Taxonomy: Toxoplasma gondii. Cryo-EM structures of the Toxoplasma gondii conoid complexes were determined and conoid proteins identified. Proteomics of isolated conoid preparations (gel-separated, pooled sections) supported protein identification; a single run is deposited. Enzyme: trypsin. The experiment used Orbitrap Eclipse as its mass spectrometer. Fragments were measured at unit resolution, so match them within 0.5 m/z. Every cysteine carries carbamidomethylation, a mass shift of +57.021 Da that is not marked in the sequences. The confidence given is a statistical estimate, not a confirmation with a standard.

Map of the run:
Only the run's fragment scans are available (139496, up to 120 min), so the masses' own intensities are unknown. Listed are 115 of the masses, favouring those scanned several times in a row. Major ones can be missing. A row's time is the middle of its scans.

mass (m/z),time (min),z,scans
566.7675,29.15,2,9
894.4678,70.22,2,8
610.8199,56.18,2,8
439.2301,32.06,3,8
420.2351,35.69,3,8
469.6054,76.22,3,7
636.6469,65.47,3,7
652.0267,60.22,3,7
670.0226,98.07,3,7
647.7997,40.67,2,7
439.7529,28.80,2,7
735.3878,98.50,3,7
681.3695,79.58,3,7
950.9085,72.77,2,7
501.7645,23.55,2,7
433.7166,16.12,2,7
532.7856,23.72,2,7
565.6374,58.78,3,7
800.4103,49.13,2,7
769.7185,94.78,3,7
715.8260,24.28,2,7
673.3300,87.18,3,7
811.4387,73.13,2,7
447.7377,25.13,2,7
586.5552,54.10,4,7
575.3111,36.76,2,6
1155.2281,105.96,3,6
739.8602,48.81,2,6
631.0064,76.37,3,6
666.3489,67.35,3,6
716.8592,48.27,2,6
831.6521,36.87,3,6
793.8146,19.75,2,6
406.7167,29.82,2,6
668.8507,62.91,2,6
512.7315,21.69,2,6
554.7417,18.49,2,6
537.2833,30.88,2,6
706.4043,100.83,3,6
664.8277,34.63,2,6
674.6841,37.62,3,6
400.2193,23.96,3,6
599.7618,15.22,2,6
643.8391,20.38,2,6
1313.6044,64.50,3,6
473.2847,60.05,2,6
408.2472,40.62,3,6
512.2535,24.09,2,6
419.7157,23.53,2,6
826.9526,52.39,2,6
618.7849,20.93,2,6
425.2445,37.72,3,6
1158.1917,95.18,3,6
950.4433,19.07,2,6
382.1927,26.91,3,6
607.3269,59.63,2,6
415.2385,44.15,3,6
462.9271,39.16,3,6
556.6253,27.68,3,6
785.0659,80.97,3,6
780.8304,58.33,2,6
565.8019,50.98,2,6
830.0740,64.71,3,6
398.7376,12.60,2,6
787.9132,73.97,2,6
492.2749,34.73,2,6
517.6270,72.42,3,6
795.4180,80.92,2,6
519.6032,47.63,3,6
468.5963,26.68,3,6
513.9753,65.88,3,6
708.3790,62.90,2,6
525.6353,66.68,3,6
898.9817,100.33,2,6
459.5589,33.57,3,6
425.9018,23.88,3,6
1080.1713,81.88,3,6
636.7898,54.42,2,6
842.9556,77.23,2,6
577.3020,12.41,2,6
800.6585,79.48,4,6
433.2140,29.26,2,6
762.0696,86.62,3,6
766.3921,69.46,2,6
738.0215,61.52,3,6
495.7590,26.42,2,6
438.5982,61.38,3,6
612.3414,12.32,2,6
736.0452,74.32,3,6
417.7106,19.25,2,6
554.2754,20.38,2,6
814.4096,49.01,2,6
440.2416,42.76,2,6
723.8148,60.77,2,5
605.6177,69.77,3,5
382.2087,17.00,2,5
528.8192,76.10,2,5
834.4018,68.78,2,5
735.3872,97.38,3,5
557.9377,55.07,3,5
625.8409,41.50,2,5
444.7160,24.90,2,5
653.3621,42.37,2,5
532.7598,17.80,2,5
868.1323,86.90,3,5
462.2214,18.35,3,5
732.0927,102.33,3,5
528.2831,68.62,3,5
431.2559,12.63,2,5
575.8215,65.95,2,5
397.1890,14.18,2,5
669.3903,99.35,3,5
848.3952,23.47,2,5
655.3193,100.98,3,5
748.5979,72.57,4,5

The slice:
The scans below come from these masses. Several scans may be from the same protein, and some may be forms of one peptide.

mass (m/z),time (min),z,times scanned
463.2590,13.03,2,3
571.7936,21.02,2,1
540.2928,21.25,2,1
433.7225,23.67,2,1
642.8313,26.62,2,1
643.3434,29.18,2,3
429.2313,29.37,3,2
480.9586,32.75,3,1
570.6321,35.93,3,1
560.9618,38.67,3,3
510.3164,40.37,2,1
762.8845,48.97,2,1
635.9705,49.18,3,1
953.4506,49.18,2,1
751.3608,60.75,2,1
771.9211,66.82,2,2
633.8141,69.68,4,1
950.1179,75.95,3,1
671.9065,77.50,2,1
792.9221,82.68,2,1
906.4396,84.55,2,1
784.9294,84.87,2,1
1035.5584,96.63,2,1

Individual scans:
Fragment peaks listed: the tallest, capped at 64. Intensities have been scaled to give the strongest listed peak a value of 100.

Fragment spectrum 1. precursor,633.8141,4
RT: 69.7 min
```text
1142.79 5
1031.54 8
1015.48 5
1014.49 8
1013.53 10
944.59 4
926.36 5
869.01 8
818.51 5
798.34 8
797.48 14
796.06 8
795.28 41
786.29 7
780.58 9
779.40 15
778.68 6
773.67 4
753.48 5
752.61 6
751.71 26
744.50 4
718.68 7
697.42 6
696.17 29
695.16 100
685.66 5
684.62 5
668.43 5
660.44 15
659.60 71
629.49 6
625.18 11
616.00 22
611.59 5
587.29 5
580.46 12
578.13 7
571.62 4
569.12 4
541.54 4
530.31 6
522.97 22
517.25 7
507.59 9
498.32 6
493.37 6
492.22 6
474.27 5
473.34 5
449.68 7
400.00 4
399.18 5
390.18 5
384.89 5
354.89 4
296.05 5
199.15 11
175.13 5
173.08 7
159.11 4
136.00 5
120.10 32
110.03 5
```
Putative IDs:
* ASHVDDATFSLASADAATRDELLR, 0.99
From: Putative histone lysine methyltransferase, SET (TGRH88_016010, A0A7J6KBY1)
Marked peaks: 110.03 Imm-H, 120.10 Imm-F, 159.11 b2, 175.13 y1, 296.05 b3, 399.18 b8²⁺, 492.22 b5-H2O, 522.97 y9²⁺, 530.31 y4, 580.46 y10²⁺, 616.00 y11²⁺, 625.18 b6, 659.60 y12²⁺, 695.16 y13²⁺, 751.71 y14²⁺, 779.40 b8-H2O, 795.28 y15²⁺, 797.48 b8, 798.34 b8+i, 926.36 b9-H2O, 1013.53 b10-H2O, 1014.49 b10-H2O+i, 1031.54 b10

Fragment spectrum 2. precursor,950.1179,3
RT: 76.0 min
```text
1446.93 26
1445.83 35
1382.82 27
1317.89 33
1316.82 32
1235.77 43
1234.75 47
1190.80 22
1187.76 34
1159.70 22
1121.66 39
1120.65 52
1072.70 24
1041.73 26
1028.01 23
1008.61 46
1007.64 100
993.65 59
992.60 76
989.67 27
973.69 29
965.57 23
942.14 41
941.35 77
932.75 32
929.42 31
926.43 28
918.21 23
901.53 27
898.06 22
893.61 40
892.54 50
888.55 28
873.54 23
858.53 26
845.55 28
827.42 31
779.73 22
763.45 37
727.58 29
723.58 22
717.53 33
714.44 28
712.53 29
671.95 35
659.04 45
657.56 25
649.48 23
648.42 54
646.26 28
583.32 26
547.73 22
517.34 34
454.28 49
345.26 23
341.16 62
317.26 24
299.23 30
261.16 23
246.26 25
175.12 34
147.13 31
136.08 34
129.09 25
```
Putative IDs:
* LANLPHSCVPTCTYNLDEDGFVAVR, 0.99
From: Putative histone lysine methyltransferase, SET (TGRH88_016010, A0A7J6KBY1)
Marked peaks: 136.08 Imm-Y, 175.12 y1, 299.23 b3, 345.26 y3, 648.42 y6, 649.48 y6+i, 717.53 b13-H2O²⁺, 763.45 y7, 892.54 y8, 929.42 y16²⁺, 992.60 b9, 993.65 b9+i, 1007.64 y9, 1008.61 y9+i, 1072.70 b10-NH3, 1120.65 y10, 1121.66 y10+i, 1190.80 b11, 1234.75 y11, 1235.77 y11+i

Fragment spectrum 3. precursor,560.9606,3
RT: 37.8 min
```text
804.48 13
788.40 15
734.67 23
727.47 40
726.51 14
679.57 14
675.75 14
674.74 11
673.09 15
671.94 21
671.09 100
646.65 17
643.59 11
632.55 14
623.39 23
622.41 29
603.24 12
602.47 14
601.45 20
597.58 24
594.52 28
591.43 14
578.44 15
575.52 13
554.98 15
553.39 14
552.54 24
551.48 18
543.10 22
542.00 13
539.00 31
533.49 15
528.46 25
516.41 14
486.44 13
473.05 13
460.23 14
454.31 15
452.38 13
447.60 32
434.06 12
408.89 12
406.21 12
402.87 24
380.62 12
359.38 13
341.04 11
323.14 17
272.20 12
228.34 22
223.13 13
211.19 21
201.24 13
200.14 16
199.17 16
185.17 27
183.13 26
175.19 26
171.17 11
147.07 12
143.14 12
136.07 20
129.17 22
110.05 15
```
Putative IDs:
* QVLPGGPLDGTGEERR, 0.99
From: Putative histone lysine methyltransferase, SET (TGRH88_016010, A0A7J6KBY1)
Marked peaks: 175.19 y1, 228.34 b2, 552.54 b6, 622.41 y12²⁺, 632.55 b7-NH3, 646.65 y5, 671.09 y13²⁺, 727.47 y14²⁺, 804.48 y7

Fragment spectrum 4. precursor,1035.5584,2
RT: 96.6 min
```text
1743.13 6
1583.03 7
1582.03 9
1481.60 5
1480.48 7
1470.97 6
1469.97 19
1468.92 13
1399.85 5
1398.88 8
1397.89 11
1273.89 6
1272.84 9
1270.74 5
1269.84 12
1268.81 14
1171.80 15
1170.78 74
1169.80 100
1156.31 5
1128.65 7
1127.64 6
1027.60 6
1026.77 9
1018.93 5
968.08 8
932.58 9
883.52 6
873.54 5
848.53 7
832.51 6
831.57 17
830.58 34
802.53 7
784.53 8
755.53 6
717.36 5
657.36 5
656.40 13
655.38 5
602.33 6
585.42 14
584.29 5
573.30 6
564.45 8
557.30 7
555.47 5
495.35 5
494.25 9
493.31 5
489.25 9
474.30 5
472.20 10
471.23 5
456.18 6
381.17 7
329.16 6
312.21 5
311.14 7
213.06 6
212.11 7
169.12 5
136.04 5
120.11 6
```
Putative IDs:
* QTVCIAEVPLEPGQLIFR, 0.90
From: Putative histone lysine methyltransferase, SET (TGRH88_016010, A0A7J6KBY1)
Marked peaks: 120.11 Imm-F, 212.11 b2-H2O, 311.14 b3-H2O, 329.16 b3, 471.23 b4-H2O, 472.20 b4-NH3, 489.25 b4, 584.29 b5-H2O, 585.42 b5-NH3 or y10²⁺, 602.33 b5, 655.38 b6-H2O, 656.40 b6-NH3, 657.36 b6-NH3+i, 784.53 b7-H2O, 802.53 b7, 830.58 y7, 831.57 y7+i, 873.54 a8, 883.52 b8-H2O, 1026.77 parent-H2O²⁺, 1169.80 y10, 1170.78 y10+i, 1268.81 y11, 1269.84 y11+i, 1397.89 y12, 1398.88 y12+i, 1468.92 y13, 1582.03 y14, 1583.03 y14+i

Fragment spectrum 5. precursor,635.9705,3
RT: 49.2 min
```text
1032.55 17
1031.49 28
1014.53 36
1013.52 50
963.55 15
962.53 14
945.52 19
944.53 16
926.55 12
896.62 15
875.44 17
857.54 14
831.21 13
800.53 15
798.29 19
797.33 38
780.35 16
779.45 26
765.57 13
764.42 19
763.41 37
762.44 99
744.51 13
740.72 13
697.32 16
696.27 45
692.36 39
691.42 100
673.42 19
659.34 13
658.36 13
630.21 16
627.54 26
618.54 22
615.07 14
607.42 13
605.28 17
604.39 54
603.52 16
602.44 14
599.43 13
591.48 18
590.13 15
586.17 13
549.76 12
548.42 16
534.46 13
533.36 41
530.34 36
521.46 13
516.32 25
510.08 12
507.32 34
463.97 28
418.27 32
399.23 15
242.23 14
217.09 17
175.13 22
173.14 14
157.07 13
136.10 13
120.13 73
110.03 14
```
Relative to scan 1, this peptide measures about 626.34 Da lighter. Recurring here: that scan's b8, b8²⁺, b10 and y1.
Putative IDs:
* ASHVDDATFSLASADAATR, 0.99
From: Putative histone lysine methyltransferase, SET (TGRH88_016010, A0A7J6KBY1)
Marked peaks: 110.03 Imm-H, 120.13 Imm-F, 175.13 y1, 399.23 b8²⁺, 418.27 y4, 463.97 b9-H2O²⁺, 507.32 b10-H2O²⁺, 516.32 b10²⁺ or y5-NH3, 533.36 y5, 534.46 y5+i, 599.43 b12-H2O²⁺, 604.39 y6, 605.28 y6+i, 630.21 parent-H2O³⁺, 691.42 y7, 692.36 y7+i, 696.27 b7, 697.32 b7+i, 762.44 y8, 763.41 y8+i, 797.33 b8, 798.29 b8+i, 857.54 b18-H2O²⁺ or y9-H2O, 875.44 y9, 944.53 b9 or y10-H2O, 945.52 y10-NH3, 962.53 y10, 1013.52 b10-H2O, 1014.53 b10-H2O+i, 1031.49 b10, 1032.55 b10+i

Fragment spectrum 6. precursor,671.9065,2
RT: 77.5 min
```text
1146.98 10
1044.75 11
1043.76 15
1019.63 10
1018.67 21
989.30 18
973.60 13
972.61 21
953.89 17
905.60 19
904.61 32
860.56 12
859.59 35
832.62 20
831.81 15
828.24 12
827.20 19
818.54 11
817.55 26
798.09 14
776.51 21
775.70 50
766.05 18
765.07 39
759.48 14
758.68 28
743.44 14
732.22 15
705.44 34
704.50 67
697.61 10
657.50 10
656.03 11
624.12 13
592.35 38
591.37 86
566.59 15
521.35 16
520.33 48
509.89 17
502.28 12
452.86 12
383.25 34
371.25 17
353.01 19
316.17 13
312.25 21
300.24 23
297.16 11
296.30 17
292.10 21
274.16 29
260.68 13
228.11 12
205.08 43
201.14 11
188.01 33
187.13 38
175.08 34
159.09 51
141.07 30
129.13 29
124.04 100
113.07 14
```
Putative IDs:
* SVLALTTLQQLR, 0.90
From: Putative histone lysine methyltransferase, SET (TGRH88_016010, A0A7J6KBY1)
Marked peaks: 159.09 a2, 175.08 y1, 187.13 b2, 300.24 b3, 371.25 b4, 657.50 y5, 859.59 y7, 860.56 y7+i, 972.61 y8, 973.60 y8+i, 1043.76 y9, 1044.75 y9+i

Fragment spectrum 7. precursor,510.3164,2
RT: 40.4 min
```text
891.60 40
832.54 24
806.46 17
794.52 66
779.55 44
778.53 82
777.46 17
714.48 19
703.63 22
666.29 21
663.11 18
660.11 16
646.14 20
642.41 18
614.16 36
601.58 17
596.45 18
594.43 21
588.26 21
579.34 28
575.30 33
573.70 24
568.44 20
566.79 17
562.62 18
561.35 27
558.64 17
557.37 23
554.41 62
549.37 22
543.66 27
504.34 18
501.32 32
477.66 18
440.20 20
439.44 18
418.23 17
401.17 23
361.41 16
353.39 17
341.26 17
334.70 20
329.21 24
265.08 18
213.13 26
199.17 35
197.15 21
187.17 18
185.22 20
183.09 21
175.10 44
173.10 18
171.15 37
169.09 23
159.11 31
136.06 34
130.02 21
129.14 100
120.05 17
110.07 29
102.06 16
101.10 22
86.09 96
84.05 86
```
Putative IDs:
* KIYVDIIR, 0.95
From: Putative histone lysine methyltransferase, SET (TGRH88_016010, A0A7J6KBY1)
Marked peaks: 86.09 Imm-L/I, 101.10 a1, 136.06 Imm-Y, 175.10 y1, 401.17 y3, 501.32 parent-H2O²⁺, 504.34 b4, 714.48 b6-H2O, 778.53 y6, 779.55 y6+i, 891.60 y7

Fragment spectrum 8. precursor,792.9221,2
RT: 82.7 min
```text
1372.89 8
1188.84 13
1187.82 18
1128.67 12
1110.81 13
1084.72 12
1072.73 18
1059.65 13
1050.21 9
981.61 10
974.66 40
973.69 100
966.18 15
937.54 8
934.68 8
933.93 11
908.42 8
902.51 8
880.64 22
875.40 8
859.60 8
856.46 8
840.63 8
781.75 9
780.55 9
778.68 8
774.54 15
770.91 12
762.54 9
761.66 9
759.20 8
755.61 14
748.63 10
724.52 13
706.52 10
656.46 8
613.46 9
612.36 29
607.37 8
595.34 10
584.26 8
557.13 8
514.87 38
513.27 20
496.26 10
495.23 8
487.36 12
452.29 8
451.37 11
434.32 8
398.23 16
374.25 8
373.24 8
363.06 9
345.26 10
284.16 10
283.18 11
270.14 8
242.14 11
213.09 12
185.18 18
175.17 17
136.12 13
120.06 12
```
Putative IDs:
* DPGQDVPQALLYIR, 0.99
From: Putative histone lysine methyltransferase, SET (TGRH88_016010, A0A7J6KBY1)
Marked peaks: 136.12 Imm-Y, 175.17 y1, 185.18 a2, 213.09 b2, 242.14 a3, 270.14 b3, 398.23 b4, 434.32 y3-NH3, 451.37 y3, 487.36 y8²⁺, 495.23 b5-H2O, 496.26 b5-NH3, 513.27 b5, 584.26 a6, 595.34 b6-NH3, 612.36 b6, 613.46 b6+i, 748.63 y6, 859.60 y7-NH3, 908.42 b9, 973.69 y8, 974.66 y8+i, 1072.73 y9, 1187.82 y10, 1188.84 y10+i, 1372.89 y12

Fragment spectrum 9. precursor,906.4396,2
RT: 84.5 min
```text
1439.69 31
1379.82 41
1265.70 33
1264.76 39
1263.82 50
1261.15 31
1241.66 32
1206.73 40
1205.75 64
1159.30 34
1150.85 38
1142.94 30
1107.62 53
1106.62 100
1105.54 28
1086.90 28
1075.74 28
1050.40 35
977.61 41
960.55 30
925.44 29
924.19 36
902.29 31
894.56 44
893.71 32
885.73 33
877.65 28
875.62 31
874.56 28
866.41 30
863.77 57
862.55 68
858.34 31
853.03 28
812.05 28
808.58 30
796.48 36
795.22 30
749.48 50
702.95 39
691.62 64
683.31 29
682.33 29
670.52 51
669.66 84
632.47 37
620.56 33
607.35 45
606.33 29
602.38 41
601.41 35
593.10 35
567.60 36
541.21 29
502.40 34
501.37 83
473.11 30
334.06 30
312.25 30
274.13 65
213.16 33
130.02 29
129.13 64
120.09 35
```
Putative IDs:
* LCVSM[+15.9949]VEDLFTPSAAR, 0.99
From: Putative histone lysine methyltransferase, SET (TGRH88_016010, A0A7J6KBY1)
Marked peaks: 120.09 Imm-F, 274.13 b2, 501.37 y5, 502.40 y5+i, 602.38 y6, 607.35 b5, 749.48 y7, 862.55 y8, 960.55 y9-NH3, 977.61 y9, 1106.62 y10, 1107.62 y10+i, 1205.75 y11, 1206.73 y11+i, 1439.69 y13

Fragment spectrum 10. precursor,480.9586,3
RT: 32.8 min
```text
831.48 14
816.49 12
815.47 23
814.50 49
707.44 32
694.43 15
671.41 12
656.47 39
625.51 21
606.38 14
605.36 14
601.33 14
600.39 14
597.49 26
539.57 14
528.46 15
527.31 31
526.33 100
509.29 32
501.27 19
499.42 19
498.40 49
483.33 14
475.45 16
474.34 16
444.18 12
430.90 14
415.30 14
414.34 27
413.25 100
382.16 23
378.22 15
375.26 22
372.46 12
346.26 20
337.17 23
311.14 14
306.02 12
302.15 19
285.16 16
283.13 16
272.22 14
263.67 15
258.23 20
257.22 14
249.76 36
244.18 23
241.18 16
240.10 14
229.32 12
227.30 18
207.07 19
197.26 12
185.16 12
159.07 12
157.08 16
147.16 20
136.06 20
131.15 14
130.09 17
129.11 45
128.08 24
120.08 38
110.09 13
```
Putative IDs:
* KIALLACAVEKPK, 0.99
From: Putative histone lysine methyltransferase, SET (TGRH88_016010, A0A7J6KBY1)
Marked peaks: 129.11 y1-H2O, 147.16 y1, 157.08 b3²⁺, 244.18 y2, 285.16 a3, 306.02 b6²⁺, 483.33 y4-H2O, 501.27 y4, 526.33 b10-H2O²⁺, 539.57 b5, 600.39 y5 or y11²⁺, 671.41 y6, 831.48 y7

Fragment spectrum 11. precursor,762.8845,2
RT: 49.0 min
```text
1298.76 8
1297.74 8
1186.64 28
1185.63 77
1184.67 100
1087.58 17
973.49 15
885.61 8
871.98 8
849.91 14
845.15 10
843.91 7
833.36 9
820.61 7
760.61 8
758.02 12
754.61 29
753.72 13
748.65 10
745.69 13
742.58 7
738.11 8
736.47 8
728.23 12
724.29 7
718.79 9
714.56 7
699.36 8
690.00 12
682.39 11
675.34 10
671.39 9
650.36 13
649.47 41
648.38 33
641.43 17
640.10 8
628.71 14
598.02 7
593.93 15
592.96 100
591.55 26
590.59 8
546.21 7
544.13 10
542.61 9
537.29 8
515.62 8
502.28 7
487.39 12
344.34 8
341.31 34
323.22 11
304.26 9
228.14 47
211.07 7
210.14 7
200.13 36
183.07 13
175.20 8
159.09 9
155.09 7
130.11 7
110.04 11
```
Against scan 3, this peptide measures about 156.11 Da lighter. Shared peaks include that scan's b2 and y1. Shifted by that mass, divided by the ion's charge: that scan's y7 to 648.38 (y6 here), y13²⁺ to 592.96 (y12²⁺ here).
Putative IDs:
* QVLPGGPLDGTGEER, 0.99
From: Putative histone lysine methyltransferase, SET (TGRH88_016010, A0A7J6KBY1)
Marked peaks: 175.20 y1, 200.13 a2, 210.14 b2-H2O, 228.14 b2, 304.26 y2, 323.22 b3-H2O, 341.31 b3, 487.39 y9²⁺, 591.55 y5, 592.96 y12²⁺, 648.38 y6, 649.47 b7, 650.36 b7+i, 690.00 y14-H2O²⁺, 973.49 y9, 1087.58 y11, 1184.67 y12, 1185.63 y12+i, 1297.74 y13

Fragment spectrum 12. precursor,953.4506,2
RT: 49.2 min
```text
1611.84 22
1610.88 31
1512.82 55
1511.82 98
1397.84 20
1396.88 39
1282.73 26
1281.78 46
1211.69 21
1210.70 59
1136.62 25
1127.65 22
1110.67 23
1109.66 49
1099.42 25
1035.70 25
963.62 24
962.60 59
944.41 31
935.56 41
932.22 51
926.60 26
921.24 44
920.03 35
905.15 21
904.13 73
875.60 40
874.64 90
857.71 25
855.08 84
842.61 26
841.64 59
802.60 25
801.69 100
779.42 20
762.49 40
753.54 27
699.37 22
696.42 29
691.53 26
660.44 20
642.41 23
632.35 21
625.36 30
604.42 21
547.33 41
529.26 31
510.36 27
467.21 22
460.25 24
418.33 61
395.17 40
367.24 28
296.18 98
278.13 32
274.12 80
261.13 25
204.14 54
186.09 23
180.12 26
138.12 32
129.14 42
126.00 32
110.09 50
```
Same neutral mass as scan 5, in a different charge state and at about the same time. The peaks in common include that scan's b7, y4, y6, y7, y8, y9 and y10.
Putative IDs:
* ASHVDDATFSLASADAATR, 0.99
From: Putative histone lysine methyltransferase, SET (TGRH88_016010, A0A7J6KBY1)
Marked peaks: 110.09 Imm-H, 278.13 b3-H2O, 296.18 b3, 367.24 a4, 395.17 b4, 418.33 y4, 510.36 b5, 604.42 y6, 625.36 b6, 691.53 y7, 696.42 b7, 762.49 y8, 779.42 b8-H2O, 874.64 y17²⁺, 875.60 y9, 926.60 b9-H2O, 944.41 parent-H2O²⁺, 962.60 y10, 963.62 y10+i, 1109.66 y11, 1110.67 y11+i, 1210.70 y12, 1211.69 y12+i, 1281.78 y13, 1282.73 y13+i, 1396.88 y14, 1397.84 y14+i, 1511.82 y15, 1512.82 y15+i, 1610.88 y16, 1611.84 y16+i

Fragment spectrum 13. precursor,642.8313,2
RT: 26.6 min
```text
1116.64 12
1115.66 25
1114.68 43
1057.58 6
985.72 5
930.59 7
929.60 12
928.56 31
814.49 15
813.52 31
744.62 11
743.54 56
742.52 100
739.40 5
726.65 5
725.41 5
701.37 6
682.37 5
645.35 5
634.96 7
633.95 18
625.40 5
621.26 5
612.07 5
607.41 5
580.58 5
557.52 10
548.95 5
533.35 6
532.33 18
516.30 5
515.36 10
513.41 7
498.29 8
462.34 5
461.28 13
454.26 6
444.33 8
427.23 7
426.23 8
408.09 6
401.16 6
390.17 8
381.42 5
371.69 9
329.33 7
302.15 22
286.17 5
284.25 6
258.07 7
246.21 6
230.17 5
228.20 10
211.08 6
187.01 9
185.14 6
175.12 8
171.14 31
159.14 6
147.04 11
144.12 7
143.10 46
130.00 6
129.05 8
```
Putative IDs:
* AVGEDAPLAAGSAR, 0.99
From: Putative histone lysine methyltransferase, SET (TGRH88_016010, A0A7J6KBY1)
Marked peaks: 143.10 a2, 171.14 b2, 175.12 y1, 228.20 b3, 246.21 y2, 329.33 a4, 371.69 y8²⁺, 390.17 y4, 444.33 a5 or y5-NH3, 454.26 b5-H2O, 461.28 y5, 462.34 y5+i, 515.36 a6 or y6-NH3, 532.33 y6, 533.35 y6+i, 607.41 y13²⁺, 633.95 parent-H2O²⁺, 645.35 y7, 742.52 y8, 743.54 y8+i, 813.52 y9, 814.49 y9+i, 928.56 y10, 929.60 y10+i, 1057.58 y11, 1114.68 y12, 1115.66 y12+i

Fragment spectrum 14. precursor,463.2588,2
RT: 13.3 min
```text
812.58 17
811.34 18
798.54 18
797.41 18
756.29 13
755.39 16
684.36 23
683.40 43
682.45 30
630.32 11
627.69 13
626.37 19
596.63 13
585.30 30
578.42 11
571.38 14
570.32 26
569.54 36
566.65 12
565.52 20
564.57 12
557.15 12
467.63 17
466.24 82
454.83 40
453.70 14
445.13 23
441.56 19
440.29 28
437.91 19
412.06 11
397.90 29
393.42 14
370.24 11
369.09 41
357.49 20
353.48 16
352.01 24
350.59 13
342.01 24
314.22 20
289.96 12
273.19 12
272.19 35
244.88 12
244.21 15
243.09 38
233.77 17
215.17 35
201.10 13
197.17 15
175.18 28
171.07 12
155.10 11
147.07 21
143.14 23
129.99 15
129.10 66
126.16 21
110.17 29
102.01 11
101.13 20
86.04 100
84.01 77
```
Putative IDs:
* KDIEAPPR, 0.99
From: Putative histone lysine methyltransferase, SET (TGRH88_016010, A0A7J6KBY1)
Marked peaks: 86.04 Imm-L/I, 101.13 a1, 175.18 y1, 244.21 b2, 272.19 y2, 369.09 y3, 370.24 y3+i, 440.29 y4, 682.45 y6, 797.41 y7

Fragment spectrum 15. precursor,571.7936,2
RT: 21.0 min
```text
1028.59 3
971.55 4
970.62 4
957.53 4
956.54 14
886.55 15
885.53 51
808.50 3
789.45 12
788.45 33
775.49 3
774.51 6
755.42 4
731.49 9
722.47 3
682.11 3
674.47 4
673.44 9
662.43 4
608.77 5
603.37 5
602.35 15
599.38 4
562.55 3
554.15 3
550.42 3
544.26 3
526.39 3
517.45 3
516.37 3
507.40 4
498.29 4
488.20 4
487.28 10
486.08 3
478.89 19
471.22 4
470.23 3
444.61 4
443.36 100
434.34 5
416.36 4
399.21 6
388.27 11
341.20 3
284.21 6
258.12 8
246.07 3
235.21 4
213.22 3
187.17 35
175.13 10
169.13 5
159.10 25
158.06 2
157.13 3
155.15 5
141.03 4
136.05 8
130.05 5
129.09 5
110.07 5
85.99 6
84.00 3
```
Putative IDs:
* SVAPGEDVAAAR, 0.99
From: Putative histone lysine methyltransferase, SET (TGRH88_016010, A0A7J6KBY1)
Marked peaks: 157.13 y1-H2O, 159.10 a2, 169.13 b2-H2O, 175.13 y1, 187.17 b2, 246.07 y2, 258.12 b3, 388.27 y4, 443.36 y9²⁺, 478.89 y10²⁺, 487.28 y5, 488.20 y5+i, 602.35 y6, 603.37 y6+i, 731.49 y7, 755.42 b8, 788.45 y8, 789.45 y8+i, 808.50 b9-H2O, 885.53 y9, 886.55 y9+i, 956.54 y10, 957.53 y10+i

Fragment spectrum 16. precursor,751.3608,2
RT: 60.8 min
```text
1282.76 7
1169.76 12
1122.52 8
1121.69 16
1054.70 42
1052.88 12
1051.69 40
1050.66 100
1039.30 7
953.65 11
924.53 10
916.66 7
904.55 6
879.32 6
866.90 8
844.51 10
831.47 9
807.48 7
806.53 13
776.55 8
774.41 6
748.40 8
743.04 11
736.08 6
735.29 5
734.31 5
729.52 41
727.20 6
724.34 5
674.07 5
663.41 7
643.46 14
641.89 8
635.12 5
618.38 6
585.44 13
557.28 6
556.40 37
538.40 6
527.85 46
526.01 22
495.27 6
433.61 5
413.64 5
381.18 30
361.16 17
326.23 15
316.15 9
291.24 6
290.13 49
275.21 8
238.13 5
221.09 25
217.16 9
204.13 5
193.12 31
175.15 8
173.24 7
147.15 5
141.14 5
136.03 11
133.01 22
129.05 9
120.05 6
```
Putative IDs:
* GYCAPFYSPALQK, 0.99
From: Putative histone lysine methyltransferase, SET (TGRH88_016010, A0A7J6KBY1)
Marked peaks: 120.05 Imm-F, 136.03 Imm-Y, 147.15 y1, 193.12 a2, 204.13 b2-NH3, 221.09 b2, 275.21 y2, 381.18 b3, 526.01 y9²⁺, 538.40 y5-H2O, 556.40 y5, 557.28 y5+i, 643.46 y6, 806.53 y7, 807.48 y7+i, 831.47 a7, 953.65 y8, 1050.66 y9, 1051.69 y9+i, 1121.69 y10, 1122.52 y10+i

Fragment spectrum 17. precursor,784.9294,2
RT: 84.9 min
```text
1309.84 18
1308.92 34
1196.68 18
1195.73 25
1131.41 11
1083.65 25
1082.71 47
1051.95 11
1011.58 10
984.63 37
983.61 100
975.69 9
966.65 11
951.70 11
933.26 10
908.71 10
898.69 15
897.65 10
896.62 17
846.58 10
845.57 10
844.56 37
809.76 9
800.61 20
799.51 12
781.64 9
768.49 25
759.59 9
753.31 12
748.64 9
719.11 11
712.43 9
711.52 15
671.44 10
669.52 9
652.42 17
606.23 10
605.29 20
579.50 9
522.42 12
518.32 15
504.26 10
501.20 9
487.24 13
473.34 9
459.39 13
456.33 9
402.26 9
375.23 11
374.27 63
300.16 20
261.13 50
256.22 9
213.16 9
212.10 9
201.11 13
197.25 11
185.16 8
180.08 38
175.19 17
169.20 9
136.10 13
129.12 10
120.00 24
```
Putative IDs:
* LM[+15.9949]LLVSQYSPFVR, 0.99
From: Putative histone lysine methyltransferase, SET (TGRH88_016010, A0A7J6KBY1)
Marked peaks: 120.00 Imm-F, 136.10 Imm-Y, 175.19 y1, 256.22 y2-H2O, 261.13 b2, 374.27 b3, 375.23 b3+i, 459.39 a4, 487.24 b4, 518.32 y4, 605.29 y5, 606.23 y5+i, 768.49 y6, 896.62 y7, 897.65 y7+i, 983.61 y8, 984.63 y8+i, 1082.71 y9, 1083.65 y9+i, 1195.73 y10, 1196.68 y10+i, 1308.92 y11, 1309.84 y11+i

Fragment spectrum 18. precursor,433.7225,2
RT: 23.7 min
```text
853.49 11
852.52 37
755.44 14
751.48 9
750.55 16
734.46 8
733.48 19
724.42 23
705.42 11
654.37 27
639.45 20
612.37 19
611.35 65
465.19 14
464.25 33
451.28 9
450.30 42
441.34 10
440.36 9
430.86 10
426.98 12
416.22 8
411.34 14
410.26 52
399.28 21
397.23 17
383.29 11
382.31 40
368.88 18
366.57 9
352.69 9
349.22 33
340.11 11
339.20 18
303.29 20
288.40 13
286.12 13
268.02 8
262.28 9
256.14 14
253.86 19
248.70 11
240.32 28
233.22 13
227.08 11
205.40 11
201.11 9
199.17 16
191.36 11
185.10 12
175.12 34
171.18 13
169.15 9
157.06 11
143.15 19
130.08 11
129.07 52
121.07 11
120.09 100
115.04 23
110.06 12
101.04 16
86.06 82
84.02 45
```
Putative IDs:
* AALFDSSR, 0.99
From: Putative histone lysine methyltransferase, SET (TGRH88_016010, A0A7J6KBY1)
Marked peaks: 86.06 Imm-L/I, 115.04 a2, 120.09 Imm-F, 143.15 b2, 175.12 y1, 256.14 b3, 262.28 y2, 349.22 y3, 464.25 y4, 465.19 y4+i, 611.35 y5, 612.37 y5+i, 724.42 y6

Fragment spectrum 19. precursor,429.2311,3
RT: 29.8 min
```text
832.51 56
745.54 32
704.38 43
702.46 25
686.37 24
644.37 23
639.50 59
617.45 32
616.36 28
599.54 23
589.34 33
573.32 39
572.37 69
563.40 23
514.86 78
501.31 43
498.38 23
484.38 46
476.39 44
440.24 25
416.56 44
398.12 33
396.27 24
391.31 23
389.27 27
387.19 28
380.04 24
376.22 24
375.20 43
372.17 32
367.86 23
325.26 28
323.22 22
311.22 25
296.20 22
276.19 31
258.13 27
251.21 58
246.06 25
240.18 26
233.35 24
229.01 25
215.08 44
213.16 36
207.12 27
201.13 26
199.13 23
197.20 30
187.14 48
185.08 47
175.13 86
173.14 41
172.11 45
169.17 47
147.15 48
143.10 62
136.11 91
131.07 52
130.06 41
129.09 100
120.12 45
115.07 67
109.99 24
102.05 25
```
Putative IDs:
* AADPVKDLTAER, 0.99
From: Putative histone lysine methyltransferase, SET (TGRH88_016010, A0A7J6KBY1)
Marked peaks: 115.07 a2, 143.10 b2, 175.13 y1, 240.18 b3-H2O, 258.13 b3, 311.22 y8³⁺, 375.20 y3, 476.39 y4, 514.86 y9²⁺, 563.40 y10-H2O²⁺, 572.37 y10²⁺, 589.34 y5, 686.37 y6-H2O, 704.38 y6, 832.51 y7

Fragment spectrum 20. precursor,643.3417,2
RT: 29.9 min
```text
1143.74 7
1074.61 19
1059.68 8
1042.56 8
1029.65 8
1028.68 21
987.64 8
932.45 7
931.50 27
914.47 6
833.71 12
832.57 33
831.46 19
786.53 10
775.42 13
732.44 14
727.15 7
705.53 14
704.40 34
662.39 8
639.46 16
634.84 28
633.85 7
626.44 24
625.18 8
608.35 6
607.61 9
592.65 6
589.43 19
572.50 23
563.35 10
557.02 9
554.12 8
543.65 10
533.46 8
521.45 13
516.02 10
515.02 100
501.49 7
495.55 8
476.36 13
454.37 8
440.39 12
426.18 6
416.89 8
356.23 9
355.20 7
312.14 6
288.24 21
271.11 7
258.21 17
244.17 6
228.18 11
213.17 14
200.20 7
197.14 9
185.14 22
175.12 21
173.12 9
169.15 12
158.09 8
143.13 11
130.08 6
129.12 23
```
Same neutral mass as scan 19, in a different charge state and at about the same time. Shared peaks include scan 19's b3, y1, y4, y5, y6, y7, y9²⁺ and y10²⁺.
Putative IDs:
* AADPVKDLTAER, 0.99
From: Putative histone lysine methyltransferase, SET (TGRH88_016010, A0A7J6KBY1)
Marked peaks: 143.13 b2, 175.12 y1, 258.21 b3, 355.20 b4, 416.89 y7²⁺, 426.18 a5, 454.37 b5, 476.36 y4, 515.02 y9²⁺, 572.50 y10²⁺, 589.43 y5, 704.40 y6, 705.53 y6+i, 832.57 y7, 833.71 y7+i, 931.50 y8, 932.45 y8+i, 1028.68 y9, 1029.65 y9+i, 1143.74 y10

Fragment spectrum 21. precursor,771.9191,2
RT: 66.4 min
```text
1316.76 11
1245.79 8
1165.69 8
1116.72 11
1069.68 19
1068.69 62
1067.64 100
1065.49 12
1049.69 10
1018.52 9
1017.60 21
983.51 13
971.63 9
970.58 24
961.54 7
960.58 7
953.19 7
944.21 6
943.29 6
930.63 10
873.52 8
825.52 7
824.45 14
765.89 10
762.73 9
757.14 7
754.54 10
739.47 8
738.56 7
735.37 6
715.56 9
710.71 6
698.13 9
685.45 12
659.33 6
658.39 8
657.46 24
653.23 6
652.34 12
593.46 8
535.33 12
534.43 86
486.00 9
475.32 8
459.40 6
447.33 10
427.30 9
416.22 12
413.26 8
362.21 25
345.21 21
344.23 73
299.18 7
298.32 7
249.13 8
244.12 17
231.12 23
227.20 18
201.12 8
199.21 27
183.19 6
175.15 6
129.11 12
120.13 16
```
Putative IDs:
* LLAEVSCIPHLYK, 0.90
* FTLLPPTSPGDTAPK with an M+1 precursor, 0.05
More than one sequence is compatible with the scan.
From: Putative histone lysine methyltransferase, SET (TGRH88_016010, A0A7J6KBY1)
Marked peaks (best match): 129.11 y1-H2O, 199.21 a2, 227.20 b2, 298.32 b3, 427.30 b4, 657.46 y5, 658.39 y5+i, 715.56 y12²⁺, 930.63 y7, 983.51 b9, 1017.60 y8, 1018.52 y8+i, 1116.72 y9, 1245.79 y10, 1316.76 y11

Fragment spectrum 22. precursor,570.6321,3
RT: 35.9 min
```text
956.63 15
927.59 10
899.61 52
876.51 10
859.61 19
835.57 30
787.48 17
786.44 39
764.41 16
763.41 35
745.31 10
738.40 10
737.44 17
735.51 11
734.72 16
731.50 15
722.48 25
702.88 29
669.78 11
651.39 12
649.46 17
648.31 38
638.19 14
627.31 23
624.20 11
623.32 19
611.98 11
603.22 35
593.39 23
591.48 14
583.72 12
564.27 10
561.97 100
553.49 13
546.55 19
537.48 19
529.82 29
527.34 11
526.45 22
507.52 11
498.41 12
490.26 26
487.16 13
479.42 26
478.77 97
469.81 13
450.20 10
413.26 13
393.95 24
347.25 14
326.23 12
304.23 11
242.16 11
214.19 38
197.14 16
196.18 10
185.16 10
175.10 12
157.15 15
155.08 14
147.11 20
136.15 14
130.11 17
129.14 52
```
Against scan 11, the neutral mass is about 185.12 Da heavier. Shared peaks include that scan's y1, y2, y6 and y9²⁺. Moved by the same mass: that scan's b2 to 413.26 (b4 here), b3 to 526.45 (b5 here).
Putative IDs:
* GKQVLPGGPLDGTGEER, 0.99
From: Putative histone lysine methyltransferase, SET (TGRH88_016010, A0A7J6KBY1)
Marked peaks: 157.15 y1-H2O, 175.10 y1, 304.23 y2, 413.26 b4, 487.16 y9²⁺, 490.26 y4, 498.41 a5, 526.45 b5, 623.32 b6, 648.31 y6, 737.44 b8, 738.40 b8+i, 745.31 y7-H2O, 763.41 y7, 764.41 y7+i, 876.51 y8

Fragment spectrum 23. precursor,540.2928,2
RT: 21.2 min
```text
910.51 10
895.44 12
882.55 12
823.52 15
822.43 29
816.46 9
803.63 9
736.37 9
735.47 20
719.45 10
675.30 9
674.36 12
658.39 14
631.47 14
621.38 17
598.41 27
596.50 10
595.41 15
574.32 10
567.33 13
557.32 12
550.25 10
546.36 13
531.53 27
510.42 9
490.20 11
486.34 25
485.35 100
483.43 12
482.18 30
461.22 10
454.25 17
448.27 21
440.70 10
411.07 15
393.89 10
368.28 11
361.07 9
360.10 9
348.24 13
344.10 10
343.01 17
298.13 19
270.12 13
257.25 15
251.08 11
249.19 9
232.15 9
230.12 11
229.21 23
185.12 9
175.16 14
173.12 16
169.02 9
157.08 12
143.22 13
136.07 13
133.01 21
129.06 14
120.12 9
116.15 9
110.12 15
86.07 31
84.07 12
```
Putative IDs:
* ALCHIPVGGR, 0.99
From: Putative histone lysine methyltransferase, SET (TGRH88_016010, A0A7J6KBY1)
Marked peaks: 86.07 Imm-L/I, 110.12 Imm-H, 157.08 a2 or y1-H2O, 175.16 y1, 185.12 b2, 232.15 y2, 368.28 y7²⁺, 448.27 y8²⁺, 454.25 a4, 482.18 b4, 485.35 y5, 486.34 y5+i, 531.53 parent-H2O²⁺, 595.41 b5, 598.41 y6, 674.36 b6-H2O, 735.47 y7, 736.37 y7+i, 895.44 y8

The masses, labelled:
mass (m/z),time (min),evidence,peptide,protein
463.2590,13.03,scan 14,KDIEAPPR,"Putative histone lysine methyltransferase, SET (A0A7J6KBY1)"
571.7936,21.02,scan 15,SVAPGEDVAAAR,"Putative histone lysine methyltransferase, SET (A0A7J6KBY1)"
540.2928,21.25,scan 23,ALCHIPVGGR,"Putative histone lysine methyltransferase, SET (A0A7J6KBY1)"
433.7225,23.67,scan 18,AALFDSSR,"Putative histone lysine methyltransferase, SET (A0A7J6KBY1)"
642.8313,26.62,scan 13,AVGEDAPLAAGSAR,"Putative histone lysine methyltransferase, SET (A0A7J6KBY1)"
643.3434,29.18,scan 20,AADPVKDLTAER,"Putative histone lysine methyltransferase, SET (A0A7J6KBY1)"
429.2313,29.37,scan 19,AADPVKDLTAER,"Putative histone lysine methyltransferase, SET (A0A7J6KBY1)"
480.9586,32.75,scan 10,KIALLACAVEKPK,"Putative histone lysine methyltransferase, SET (A0A7J6KBY1)"
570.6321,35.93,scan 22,GKQVLPGGPLDGTGEER,"Putative histone lysine methyltransferase, SET (A0A7J6KBY1)"
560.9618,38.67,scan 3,QVLPGGPLDGTGEERR,"Putative histone lysine methyltransferase, SET (A0A7J6KBY1)"
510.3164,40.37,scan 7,KIYVDIIR,"Putative histone lysine methyltransferase, SET (A0A7J6KBY1)"
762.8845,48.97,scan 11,QVLPGGPLDGTGEER,"Putative histone lysine methyltransferase, SET (A0A7J6KBY1)"
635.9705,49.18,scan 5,ASHVDDATFSLASADAATR,"Putative histone lysine methyltransferase, SET (A0A7J6KBY1)"
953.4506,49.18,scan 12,ASHVDDATFSLASADAATR,"Putative histone lysine methyltransferase, SET (A0A7J6KBY1)"
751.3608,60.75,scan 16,GYCAPFYSPALQK,"Putative histone lysine methyltransferase, SET (A0A7J6KBY1)"
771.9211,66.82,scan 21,LLAEVSCIPHLYK,"Putative histone lysine methyltransferase, SET (A0A7J6KBY1)"
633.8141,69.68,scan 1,ASHVDDATFSLASADAATRDELLR,"Putative histone lysine methyltransferase, SET (A0A7J6KBY1)"
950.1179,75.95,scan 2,LANLPHSCVPTCTYNLDEDGFVAVR,"Putative histone lysine methyltransferase, SET (A0A7J6KBY1)"
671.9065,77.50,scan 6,SVLALTTLQQLR,"Putative histone lysine methyltransferase, SET (A0A7J6KBY1)"
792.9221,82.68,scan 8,DPGQDVPQALLYIR,"Putative histone lysine methyltransferase, SET (A0A7J6KBY1)"
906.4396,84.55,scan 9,LCVSM[+15.9949]VEDLFTPSAAR,"Putative histone lysine methyltransferase, SET (A0A7J6KBY1)"
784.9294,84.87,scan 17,LM[+15.9949]LLVSQYSPFVR,"Putative histone lysine methyltransferase, SET (A0A7J6KBY1)"
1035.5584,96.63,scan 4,QTVCIAEVPLEPGQLIFR,"Putative histone lysine methyltransferase, SET (A0A7J6KBY1)"

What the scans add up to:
- Scans 1, 2, 3, 4, 5, 6, 7, 8, 9, 10, 11, 12, 13, 14, 15, 16, 17, 18, 19, 20, 21, 22 and 23: 21 peptides of Putative histone lysine methyltransferase, SET (TGRH88_016010, A0A7J6KBY1). These scans cover residues 12-35, 44-61, 85-108, 115-128, 239-259, 323-340, 500-512, 537-595, 625-637, 652-664, 741-748, 775-788 and 856-867 of its 1599 residues.